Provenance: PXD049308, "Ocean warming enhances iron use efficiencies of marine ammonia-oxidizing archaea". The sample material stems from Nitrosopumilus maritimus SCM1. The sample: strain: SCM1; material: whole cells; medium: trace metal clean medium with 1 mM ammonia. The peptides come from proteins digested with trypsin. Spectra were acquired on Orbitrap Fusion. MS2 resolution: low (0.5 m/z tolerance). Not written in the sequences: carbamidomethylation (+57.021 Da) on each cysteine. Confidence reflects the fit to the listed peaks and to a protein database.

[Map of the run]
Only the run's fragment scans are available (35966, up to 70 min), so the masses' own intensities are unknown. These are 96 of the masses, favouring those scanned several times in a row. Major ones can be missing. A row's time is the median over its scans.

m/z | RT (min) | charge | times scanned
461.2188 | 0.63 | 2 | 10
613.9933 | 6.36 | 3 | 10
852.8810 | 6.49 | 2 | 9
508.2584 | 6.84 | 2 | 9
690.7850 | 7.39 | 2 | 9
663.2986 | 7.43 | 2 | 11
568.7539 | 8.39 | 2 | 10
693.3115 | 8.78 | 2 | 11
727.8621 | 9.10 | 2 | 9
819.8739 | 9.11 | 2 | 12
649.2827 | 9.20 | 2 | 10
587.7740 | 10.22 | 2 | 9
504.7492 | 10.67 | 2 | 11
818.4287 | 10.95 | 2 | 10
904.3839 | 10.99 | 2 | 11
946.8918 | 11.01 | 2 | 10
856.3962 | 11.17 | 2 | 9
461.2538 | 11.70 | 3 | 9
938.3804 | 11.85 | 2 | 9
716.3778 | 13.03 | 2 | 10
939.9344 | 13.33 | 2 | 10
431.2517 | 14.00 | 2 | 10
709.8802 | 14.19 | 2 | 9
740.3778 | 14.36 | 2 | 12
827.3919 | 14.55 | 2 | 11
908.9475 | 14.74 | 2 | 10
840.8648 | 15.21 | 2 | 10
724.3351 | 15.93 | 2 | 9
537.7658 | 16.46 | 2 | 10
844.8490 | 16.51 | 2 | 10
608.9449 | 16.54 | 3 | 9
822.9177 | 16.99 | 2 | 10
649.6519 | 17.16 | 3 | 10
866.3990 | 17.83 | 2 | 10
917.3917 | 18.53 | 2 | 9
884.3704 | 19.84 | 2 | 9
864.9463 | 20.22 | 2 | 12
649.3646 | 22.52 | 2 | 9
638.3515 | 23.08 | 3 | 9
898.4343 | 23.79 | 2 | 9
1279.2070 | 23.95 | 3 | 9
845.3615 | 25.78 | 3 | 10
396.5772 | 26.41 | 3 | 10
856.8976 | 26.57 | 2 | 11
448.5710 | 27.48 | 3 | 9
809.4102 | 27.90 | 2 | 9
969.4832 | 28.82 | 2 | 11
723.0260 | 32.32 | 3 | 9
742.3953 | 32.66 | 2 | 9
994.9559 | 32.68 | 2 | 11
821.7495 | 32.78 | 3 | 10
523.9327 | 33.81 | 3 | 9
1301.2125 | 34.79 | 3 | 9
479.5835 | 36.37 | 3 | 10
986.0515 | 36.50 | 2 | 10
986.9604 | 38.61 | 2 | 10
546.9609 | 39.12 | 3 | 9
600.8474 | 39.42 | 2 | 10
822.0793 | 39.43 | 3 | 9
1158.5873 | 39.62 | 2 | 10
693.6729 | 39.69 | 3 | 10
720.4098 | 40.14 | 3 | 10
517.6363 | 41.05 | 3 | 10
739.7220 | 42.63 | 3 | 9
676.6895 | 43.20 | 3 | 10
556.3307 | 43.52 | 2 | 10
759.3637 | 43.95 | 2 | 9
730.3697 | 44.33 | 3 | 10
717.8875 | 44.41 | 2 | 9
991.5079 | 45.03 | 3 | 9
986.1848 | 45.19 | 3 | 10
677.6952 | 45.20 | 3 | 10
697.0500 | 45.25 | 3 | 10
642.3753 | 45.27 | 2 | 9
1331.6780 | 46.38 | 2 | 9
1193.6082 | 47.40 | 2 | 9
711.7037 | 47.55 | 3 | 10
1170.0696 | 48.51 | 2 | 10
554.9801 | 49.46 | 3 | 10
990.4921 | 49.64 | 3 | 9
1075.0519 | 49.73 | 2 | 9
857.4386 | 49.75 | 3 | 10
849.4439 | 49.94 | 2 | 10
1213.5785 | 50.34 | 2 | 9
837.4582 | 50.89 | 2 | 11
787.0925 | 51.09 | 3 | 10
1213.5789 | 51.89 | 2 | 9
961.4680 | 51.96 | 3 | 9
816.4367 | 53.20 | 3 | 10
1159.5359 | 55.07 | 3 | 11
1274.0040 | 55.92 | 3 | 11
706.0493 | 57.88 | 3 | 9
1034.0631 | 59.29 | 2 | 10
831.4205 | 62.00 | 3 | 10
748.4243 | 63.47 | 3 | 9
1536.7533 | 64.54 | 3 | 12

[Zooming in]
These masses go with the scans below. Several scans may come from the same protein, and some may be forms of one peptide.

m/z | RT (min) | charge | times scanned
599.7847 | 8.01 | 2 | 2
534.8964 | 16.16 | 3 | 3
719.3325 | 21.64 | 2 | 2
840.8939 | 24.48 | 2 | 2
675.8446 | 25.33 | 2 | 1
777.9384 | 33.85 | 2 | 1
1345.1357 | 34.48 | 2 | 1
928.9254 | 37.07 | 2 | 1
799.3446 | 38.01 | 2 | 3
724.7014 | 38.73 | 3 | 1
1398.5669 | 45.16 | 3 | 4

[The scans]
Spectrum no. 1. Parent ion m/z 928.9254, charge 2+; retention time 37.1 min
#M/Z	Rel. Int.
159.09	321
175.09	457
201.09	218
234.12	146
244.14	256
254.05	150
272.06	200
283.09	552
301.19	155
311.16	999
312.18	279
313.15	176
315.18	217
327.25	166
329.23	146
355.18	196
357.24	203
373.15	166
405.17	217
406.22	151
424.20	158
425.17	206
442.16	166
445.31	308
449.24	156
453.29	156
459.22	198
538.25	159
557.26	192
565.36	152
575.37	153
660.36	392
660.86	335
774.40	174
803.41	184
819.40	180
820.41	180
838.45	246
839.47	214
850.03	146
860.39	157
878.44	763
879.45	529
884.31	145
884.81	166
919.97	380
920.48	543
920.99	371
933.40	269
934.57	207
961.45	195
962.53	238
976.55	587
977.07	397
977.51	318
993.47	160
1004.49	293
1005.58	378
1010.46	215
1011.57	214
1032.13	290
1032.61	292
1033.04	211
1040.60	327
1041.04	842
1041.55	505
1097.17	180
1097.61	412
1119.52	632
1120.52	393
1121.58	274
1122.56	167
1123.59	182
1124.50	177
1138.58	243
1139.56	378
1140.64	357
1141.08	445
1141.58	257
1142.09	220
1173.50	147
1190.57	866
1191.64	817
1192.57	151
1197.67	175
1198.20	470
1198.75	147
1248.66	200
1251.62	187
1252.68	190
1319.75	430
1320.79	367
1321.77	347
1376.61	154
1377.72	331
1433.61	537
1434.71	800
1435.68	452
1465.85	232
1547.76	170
Candidate: YFLGWADANNMENGVR
Assignment confidence: near certain, 99%
Protein: Membrane protein-like protein (Nmar_0620, A9A387)
Assigned peaks: immonium W (159.09); y1 (175.09); a2 (283.09); b2 (311.16); b3 (424.20); y4 (445.31); a4 (453.29); y5-NH3 (557.26); y7 (819.40); parent-H2O(2+) (919.97); y8 (933.40); y9 (1004.49); a9 (1010.46); y10 (1119.52); y10 iso1 (1120.52); y11-NH3 (1173.50); y11 (1190.57); y11 iso1 (1191.64); y12 (1376.61); y13 (1433.61)

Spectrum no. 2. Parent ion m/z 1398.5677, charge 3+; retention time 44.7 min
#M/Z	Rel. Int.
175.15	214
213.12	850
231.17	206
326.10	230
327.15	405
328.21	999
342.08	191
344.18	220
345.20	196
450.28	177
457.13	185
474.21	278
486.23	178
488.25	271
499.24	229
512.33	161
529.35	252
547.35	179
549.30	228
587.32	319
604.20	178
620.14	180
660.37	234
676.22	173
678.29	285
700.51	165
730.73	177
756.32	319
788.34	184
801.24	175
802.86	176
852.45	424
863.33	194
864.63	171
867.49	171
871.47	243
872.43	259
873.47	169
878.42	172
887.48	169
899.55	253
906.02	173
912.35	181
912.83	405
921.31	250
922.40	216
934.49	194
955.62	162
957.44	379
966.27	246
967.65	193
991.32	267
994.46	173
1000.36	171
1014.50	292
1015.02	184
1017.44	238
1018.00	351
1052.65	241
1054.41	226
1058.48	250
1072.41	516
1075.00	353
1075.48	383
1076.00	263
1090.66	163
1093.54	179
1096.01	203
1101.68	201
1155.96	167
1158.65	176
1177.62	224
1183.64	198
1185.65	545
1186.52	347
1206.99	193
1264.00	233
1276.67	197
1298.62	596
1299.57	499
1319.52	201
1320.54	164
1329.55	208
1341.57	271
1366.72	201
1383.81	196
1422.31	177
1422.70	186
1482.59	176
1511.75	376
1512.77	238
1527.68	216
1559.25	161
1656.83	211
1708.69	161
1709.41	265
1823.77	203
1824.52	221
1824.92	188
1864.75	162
Candidate: unknown

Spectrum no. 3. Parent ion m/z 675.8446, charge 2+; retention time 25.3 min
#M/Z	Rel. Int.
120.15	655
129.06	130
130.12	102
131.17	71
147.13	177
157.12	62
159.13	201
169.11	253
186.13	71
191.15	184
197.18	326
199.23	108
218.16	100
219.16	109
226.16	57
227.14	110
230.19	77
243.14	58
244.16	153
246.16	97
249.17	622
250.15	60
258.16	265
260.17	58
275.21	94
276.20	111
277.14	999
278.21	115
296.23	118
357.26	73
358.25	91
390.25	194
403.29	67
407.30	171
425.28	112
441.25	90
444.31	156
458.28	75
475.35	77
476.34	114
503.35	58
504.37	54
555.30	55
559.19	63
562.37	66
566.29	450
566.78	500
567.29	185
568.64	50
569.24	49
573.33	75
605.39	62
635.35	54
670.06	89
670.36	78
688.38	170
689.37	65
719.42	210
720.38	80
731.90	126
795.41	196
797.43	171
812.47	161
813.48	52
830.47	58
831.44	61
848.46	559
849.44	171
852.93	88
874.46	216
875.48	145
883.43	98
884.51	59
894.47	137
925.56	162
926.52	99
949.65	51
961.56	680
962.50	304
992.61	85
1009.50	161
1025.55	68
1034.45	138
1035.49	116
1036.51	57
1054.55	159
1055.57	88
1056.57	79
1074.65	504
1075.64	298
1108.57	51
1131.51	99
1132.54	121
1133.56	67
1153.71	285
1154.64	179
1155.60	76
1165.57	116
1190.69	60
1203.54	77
Candidate: FEILENETEVK
Assignment confidence: near certain, 99%
Protein: Membrane protein-like protein (Nmar_0620, A9A387)
Assigned peaks: y1-H2O (129.06); y1 (147.13); y2 (246.16); a2 (249.17); b2-NH3 (260.17); b2 (277.14); y3-H2O (357.26); y3-NH3 (358.25); b3 (390.25); y4-H2O (458.28); a4 (475.35); y4 (476.34); b4 (503.35); y5 (605.39); y6 (719.42); y6 iso1 (720.38); y7-H2O (830.47); y7-NH3 (831.44); y7 (848.46); y7 iso1 (849.44); y8 (961.56); y8 iso1 (962.50); y9 (1074.65); y9 iso1 (1075.64)

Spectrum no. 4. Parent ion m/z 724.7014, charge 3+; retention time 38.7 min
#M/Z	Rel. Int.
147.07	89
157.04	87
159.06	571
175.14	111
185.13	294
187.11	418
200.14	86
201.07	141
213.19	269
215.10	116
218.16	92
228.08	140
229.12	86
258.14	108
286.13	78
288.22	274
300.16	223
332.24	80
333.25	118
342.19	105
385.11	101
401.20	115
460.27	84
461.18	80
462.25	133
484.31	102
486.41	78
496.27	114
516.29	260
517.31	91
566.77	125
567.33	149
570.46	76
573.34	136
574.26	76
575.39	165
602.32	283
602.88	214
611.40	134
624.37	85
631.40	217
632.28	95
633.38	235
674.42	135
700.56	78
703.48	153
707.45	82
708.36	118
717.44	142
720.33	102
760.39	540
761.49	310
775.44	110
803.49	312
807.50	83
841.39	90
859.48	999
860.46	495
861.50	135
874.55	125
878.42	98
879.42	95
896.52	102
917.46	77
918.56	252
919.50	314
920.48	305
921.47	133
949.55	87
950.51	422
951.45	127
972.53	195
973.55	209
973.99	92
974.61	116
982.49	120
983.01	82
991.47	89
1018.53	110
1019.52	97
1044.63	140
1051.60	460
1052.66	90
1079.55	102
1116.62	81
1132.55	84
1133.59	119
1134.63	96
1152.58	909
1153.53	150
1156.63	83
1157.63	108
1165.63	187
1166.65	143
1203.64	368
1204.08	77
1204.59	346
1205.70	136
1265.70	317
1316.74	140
Candidate: unidentified

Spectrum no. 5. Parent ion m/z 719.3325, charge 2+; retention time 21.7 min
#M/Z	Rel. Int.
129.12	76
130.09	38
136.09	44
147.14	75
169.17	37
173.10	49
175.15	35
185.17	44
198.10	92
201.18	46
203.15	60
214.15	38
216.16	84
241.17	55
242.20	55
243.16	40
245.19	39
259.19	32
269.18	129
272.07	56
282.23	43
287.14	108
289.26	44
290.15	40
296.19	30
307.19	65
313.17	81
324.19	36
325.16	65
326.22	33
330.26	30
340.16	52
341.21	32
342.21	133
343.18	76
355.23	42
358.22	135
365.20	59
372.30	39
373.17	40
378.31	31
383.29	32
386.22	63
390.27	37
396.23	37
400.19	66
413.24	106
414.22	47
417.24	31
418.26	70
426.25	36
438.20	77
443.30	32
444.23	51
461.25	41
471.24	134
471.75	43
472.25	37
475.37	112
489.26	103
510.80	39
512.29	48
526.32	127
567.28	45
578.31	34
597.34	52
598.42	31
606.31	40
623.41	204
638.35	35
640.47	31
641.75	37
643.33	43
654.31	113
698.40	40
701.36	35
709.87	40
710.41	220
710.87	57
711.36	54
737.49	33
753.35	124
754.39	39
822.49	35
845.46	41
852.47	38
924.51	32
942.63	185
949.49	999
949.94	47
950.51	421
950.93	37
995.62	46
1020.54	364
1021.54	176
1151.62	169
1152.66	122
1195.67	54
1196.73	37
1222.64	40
Candidate: AGSAMAPVVSEMCK
Assignment confidence: near certain, 99%
Protein: Tubulin/FtsZ GTPase (Nmar_1262, A9A1H9)
Assigned peaks: y1 (147.14); b3-H2O (198.10); b3 (216.16); a4 (259.19); b4-H2O (269.18); b4 (287.14); y2-H2O (289.26); y2 (307.19); a5 (390.27); b5-H2O (400.19); b5 (418.26); y3 (438.20); a6 (461.25); b6-H2O (471.24); y8(2+) (475.37); b6 (489.26); y4 (567.28); y5 (654.31); parent-H2O(2+) (710.41); y6 (753.35); y6 iso1 (754.39); y7 (852.47); y8 (949.49); y9 (1020.54); y9 iso1 (1021.54); y10 (1151.62); y10 iso1 (1152.66); y11 (1222.64)

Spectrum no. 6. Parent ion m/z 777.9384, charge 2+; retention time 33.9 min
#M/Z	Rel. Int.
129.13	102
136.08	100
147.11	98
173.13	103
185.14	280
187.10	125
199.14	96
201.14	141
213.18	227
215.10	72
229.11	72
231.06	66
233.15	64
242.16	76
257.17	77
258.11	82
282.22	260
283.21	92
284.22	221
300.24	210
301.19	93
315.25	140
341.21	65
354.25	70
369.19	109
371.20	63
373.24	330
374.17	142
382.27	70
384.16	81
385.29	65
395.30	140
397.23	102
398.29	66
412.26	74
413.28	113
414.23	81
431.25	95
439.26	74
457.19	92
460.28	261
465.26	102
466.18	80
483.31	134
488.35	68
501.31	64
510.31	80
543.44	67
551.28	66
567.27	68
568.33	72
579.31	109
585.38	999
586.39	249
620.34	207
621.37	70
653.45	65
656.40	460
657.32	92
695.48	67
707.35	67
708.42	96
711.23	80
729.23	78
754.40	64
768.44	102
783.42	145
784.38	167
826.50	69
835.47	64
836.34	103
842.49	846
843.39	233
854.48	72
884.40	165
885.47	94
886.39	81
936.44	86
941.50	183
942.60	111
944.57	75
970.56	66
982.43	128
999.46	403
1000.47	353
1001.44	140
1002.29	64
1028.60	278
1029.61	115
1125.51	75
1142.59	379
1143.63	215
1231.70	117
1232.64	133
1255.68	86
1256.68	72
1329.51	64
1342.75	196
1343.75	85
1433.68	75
Candidate: VLSINSVWAPGGVQK
Assignment confidence: near certain, 99%
Protein: Transcription elongation factor NusA (Nmar_1065, A9A4I3)
Assigned peaks: y1-H2O (129.13); y1 (147.11); a2 (185.14); b2 (213.18); y2-H2O (257.17); b3-H2O (282.22); b3 (300.24); b4-H2O (395.30); b4 (413.28); y4 (431.25); y5 (488.35); b5-NH3 (510.31); y6-H2O (567.27); y6-NH3 (568.33); y6 (585.38); y7 (656.40); y7 iso1 (657.32); b7-H2O (695.48); y8 (842.49); y8 iso1 (843.39); y9 (941.50); y9 iso1 (942.60); b9 (970.56); y10 (1028.60); y10 iso1 (1029.61); y11-NH3 (1125.51); y11 (1142.59); y11 iso1 (1143.63); y12 (1255.68); y12 iso1 (1256.68); y13 (1342.75); y13 iso1 (1343.75)

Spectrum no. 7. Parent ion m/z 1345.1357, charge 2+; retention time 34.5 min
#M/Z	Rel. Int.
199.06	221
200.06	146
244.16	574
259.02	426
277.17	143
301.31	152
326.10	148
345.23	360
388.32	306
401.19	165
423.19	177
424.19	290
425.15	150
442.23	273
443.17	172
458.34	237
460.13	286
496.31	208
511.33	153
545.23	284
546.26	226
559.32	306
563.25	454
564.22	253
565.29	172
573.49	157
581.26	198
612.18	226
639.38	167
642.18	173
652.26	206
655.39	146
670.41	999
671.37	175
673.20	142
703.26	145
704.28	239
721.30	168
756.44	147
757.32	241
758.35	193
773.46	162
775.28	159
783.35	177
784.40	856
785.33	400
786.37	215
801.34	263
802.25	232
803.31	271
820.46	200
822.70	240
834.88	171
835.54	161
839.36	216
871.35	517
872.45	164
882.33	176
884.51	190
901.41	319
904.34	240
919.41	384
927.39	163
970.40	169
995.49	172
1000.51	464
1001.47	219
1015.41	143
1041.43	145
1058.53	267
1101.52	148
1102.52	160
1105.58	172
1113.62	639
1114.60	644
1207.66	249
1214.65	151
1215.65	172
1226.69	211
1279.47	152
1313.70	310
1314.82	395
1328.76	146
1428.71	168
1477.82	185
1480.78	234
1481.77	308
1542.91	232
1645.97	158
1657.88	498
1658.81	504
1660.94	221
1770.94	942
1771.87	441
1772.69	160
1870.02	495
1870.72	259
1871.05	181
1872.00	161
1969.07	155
Candidate: ENSECTVVLDNDSLLESNPDLTPK
Assignment confidence: near certain, 99%
Protein: Tubulin/FtsZ GTPase (Nmar_1262, A9A1H9)
Assigned peaks: y2 or b2 (244.16); y3 (345.23); b4-H2O (442.23); y4 (458.34); b4 (460.13); y5 (573.49); y6 (670.41); y6 iso1 (671.37); b6-H2O (703.26); b6-NH3 (704.28); b6 (721.30); y7 (784.40); y7 iso1 (785.33); b7-NH3 (803.31); b7 or y15-H2O(2+) (820.46); y8 (871.35); y8 iso1 (872.45); b8-H2O (901.41); b8 (919.41); y9 (1000.51); y9 iso1 (1001.47); b9-NH3 (1015.41); y10 (1113.62); y11 (1226.69); y12 (1313.70); y13 (1428.71); y14 (1542.91); y15 (1657.88); y15 iso1 (1658.81); y16 (1770.94); y16 iso1 (1771.87); y17 (1870.02); y18 (1969.07)

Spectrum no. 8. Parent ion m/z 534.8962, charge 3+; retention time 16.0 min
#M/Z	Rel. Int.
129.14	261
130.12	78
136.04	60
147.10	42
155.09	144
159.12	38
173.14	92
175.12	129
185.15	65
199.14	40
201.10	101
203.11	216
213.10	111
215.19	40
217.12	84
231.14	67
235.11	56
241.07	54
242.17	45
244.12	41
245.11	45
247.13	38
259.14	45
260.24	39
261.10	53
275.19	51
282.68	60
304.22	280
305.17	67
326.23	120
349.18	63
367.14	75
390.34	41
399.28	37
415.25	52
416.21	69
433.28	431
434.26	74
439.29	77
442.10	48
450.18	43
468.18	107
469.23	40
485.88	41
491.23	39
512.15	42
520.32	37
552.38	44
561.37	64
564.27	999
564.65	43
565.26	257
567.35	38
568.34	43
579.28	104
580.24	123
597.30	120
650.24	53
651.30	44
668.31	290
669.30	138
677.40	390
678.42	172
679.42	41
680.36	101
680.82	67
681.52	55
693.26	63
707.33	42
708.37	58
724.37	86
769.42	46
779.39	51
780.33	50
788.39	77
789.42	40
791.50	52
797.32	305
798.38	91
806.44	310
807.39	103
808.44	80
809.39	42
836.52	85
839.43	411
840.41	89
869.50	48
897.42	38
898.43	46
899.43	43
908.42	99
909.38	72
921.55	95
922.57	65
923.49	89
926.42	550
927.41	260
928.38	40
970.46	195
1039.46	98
Candidate: NDHTEAEEIMEER
Assignment confidence: near certain, 99%
Protein: Membrane protein-like protein (Nmar_0620, A9A387)
Assigned peaks: y1 (175.12); b2-NH3 (213.10); y3(2+) (217.12); y2 (304.22); b3-H2O (349.18); b3 (367.14); b7(2+) (399.28); y3-H2O (415.25); y3-NH3 (416.21); y3 (433.28); y3 iso1 (434.26); b4-H2O (450.18); b4 or y7(2+) (468.18); b9(2+) (520.32); y4 (564.27); y9(2+) (568.34); b5-H2O (579.28); b5-NH3 (580.24); b5 (597.30); b6 (668.31); b6 iso1 (669.30); y5 (677.40); y5 iso1 (678.42); b7-H2O (779.39); b7 (797.32); b7 iso1 (798.38); y6 (806.44); y6 iso1 (807.39); b8-H2O (908.42); b8 (926.42); b8 iso1 (927.41); b9 (1039.46)

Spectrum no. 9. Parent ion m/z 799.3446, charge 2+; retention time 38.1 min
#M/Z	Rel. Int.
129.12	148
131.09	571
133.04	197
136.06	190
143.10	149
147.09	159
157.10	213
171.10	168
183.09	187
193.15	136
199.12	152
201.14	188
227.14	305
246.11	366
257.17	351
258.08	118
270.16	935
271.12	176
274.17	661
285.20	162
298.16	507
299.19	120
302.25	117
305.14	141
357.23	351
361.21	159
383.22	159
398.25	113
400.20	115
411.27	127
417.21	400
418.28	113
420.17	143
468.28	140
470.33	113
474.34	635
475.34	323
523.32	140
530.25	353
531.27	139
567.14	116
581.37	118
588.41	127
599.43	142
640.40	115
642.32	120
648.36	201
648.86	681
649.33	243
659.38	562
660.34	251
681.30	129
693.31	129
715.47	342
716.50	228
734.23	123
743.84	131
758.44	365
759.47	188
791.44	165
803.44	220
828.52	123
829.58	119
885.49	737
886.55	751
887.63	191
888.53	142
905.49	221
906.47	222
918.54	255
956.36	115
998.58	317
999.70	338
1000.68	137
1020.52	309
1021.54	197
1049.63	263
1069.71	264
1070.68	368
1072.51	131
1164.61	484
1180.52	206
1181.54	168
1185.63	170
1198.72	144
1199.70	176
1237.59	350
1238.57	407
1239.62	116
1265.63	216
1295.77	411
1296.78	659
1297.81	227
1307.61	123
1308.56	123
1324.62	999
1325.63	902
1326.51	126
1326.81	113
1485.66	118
Candidate: unassigned

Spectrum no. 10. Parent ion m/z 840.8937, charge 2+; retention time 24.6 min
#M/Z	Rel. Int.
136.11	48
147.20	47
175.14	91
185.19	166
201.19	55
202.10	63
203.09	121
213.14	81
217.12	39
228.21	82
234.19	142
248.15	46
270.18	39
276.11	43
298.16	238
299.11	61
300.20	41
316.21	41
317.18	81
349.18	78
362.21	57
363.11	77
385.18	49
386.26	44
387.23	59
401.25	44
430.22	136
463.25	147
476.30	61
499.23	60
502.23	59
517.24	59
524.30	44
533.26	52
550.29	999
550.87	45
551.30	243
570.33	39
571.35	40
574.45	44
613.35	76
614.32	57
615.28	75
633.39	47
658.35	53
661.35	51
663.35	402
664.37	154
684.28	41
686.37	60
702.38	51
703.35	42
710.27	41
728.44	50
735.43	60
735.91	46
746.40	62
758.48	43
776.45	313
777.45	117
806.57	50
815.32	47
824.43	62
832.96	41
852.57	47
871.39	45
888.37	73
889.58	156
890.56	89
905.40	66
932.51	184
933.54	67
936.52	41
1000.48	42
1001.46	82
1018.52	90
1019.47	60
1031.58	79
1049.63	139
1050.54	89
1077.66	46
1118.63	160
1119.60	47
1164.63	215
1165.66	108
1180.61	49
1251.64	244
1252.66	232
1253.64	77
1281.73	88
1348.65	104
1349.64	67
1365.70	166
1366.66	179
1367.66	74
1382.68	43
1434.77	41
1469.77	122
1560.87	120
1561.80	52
Candidate: DSLNSDCLLISNDSK
Assignment confidence: near certain, 99%
Protein: Tubulin/FtsZ GTPase (Nmar_1262, A9A1H9)
Assigned peaks: y1 (147.20); a2 (175.14); b2-H2O (185.19); b2 (203.09); y2-NH3 (217.12); y2 (234.19); b3-H2O (298.16); b3 (316.21); y3 (349.18); b4 (430.22); y4 (463.25); b5-H2O (499.23); b5 (517.24); y5-NH3 (533.26); y5 (550.29); b6-NH3 (615.28); y6 (663.35); y6 iso1 (664.37); y7-H2O (758.48); y7 (776.45); y7 iso1 (777.45); b8-NH3 (888.37); y8 (889.58); y8 iso1 (890.56); b8 (905.40); b9-H2O (1000.48); b9-NH3 (1001.46); b9 (1018.52); b9 iso1 (1019.47); y9-H2O (1031.58); y9 (1049.63); y9 iso1 (1050.54); y10 (1164.63); y10 iso1 (1165.66); y11 (1251.64); y11 iso1 (1252.66); y12-NH3 (1348.65); y12-NH3 iso1 (1349.64); y12 (1365.70)

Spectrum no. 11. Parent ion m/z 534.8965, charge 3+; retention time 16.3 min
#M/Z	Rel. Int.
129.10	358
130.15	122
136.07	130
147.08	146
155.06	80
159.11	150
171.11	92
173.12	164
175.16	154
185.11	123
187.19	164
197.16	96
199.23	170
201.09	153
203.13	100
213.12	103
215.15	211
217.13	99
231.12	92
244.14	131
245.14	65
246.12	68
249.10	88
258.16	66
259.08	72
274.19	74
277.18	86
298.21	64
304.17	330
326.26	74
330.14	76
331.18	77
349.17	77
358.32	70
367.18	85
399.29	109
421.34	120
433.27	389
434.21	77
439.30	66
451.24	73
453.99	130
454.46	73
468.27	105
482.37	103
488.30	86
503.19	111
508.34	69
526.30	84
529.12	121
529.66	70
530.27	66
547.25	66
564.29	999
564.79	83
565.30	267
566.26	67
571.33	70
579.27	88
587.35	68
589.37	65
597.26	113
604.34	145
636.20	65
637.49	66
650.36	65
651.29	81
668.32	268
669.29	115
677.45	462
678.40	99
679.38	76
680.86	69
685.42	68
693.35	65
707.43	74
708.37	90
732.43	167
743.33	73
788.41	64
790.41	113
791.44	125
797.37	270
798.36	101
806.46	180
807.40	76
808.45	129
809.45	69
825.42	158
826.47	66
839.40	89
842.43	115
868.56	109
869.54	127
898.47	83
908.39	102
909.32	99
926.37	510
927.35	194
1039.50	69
The same precursor as scan 8 and at about the same time. Shared peaks include scan 8's b9, y1, y2, y3, y3(2+), y4, y5 and y6.
Candidate: NDHTEAEEIMEER
Assignment confidence: near certain, 99%
Protein: Membrane protein-like protein (Nmar_0620, A9A387)
Assigned peaks: y1 (175.16); b2-NH3 (213.12); y3(2+) (217.13); y2 (304.17); b3-H2O (349.17); b3 (367.18); b7(2+) (399.29); y3 (433.27); y3 iso1 (434.21); b4-NH3 (451.24); b4 or y7(2+) (468.27); parent-H2O(3+) (529.12); y4-NH3 (547.25); y4 (564.29); b5-H2O (579.27); b5 (597.26); b6 (668.32); b6 iso1 (669.29); y5 (677.45); y5 iso1 (678.40); y6-H2O (788.41); b7 (797.37); b7 iso1 (798.36); y6 (806.46); y6 iso1 (807.40); b8-H2O (908.39); b8 (926.37); b8 iso1 (927.35); b9 (1039.50)

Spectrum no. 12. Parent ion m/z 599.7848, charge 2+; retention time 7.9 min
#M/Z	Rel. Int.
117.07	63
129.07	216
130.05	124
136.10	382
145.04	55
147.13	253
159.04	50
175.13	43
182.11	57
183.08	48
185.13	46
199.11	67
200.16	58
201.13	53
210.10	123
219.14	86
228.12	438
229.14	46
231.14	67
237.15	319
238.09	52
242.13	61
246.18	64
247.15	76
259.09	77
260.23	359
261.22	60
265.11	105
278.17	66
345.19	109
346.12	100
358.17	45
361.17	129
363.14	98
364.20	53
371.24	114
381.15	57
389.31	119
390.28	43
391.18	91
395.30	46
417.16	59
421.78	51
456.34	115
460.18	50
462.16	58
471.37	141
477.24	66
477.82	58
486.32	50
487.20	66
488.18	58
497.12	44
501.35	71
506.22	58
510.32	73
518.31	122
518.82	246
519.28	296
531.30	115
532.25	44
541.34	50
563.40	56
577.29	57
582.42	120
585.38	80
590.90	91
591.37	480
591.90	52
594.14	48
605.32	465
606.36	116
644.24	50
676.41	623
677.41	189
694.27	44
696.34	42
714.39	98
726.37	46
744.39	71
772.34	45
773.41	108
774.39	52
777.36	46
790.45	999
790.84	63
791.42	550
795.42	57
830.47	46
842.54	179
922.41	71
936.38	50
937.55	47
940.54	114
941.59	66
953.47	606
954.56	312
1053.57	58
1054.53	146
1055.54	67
Candidate: GSTYNASEEIK
Assignment confidence: near certain, 99%
Protein: Tubulin/FtsZ GTPase (Nmar_1262, A9A1H9)
Assigned peaks: a2 (117.07); y1-H2O (129.07); immonium Y (136.10); b2 (145.04); y1 (147.13); b3-H2O (228.12); b3 (246.18); y2 (260.23); y3-H2O (371.24); a4 (381.15); y3 (389.31); y3 iso1 (390.28); b4-H2O (391.18); y4-NH3 (501.35); b5-NH3 (506.22); y4 (518.31); y9-H2O(2+) (518.82); b6-NH3 (577.29); parent-H2O(2+) (590.90); y5 (605.32); y5 iso1 (606.36); y6 (676.41); y6 iso1 (677.41); y7-H2O (772.34); y7-NH3 (773.41); y7-NH3 iso1 (774.39); y7 (790.45); b9-NH3 (922.41); y8 (953.47); y8 iso1 (954.56); y9 (1054.53); y9 iso1 (1055.54)

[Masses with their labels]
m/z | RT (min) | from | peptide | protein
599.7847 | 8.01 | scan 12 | GSTYNASEEIK | Tubulin/FtsZ GTPase (A9A1H9)
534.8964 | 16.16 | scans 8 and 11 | NDHTEAEEIMEER | Membrane protein-like protein (A9A387)
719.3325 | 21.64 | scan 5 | AGSAMAPVVSEMCK | Tubulin/FtsZ GTPase (A9A1H9)
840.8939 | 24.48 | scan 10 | DSLNSDCLLISNDSK | Tubulin/FtsZ GTPase (A9A1H9)
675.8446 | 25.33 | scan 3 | FEILENETEVK | Membrane protein-like protein (A9A387)
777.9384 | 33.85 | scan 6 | VLSINSVWAPGGVQK | Transcription elongation factor NusA (A9A4I3)
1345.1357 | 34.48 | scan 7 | ENSECTVVLDNDSLLESNPDLTPK | Tubulin/FtsZ GTPase (A9A1H9)
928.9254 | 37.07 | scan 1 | YFLGWADANNMENGVR | Membrane protein-like protein (A9A387)
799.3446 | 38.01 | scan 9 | no label | -
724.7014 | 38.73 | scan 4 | no label | -
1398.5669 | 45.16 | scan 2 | no label | -

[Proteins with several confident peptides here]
- Scans 1, 3, 8 and 11: 3 peptides of Membrane protein-like protein (Nmar_0620, A9A387). These scans cover residues 217-229, 451-466 and 533-543 of its 581 residues.
- Scans 5, 7, 10 and 12: 4 peptides of Tubulin/FtsZ GTPase (Nmar_1262, A9A1H9). These scans cover residues 27-41, 67-77, 96-109 and 142-165 of its 316 residues.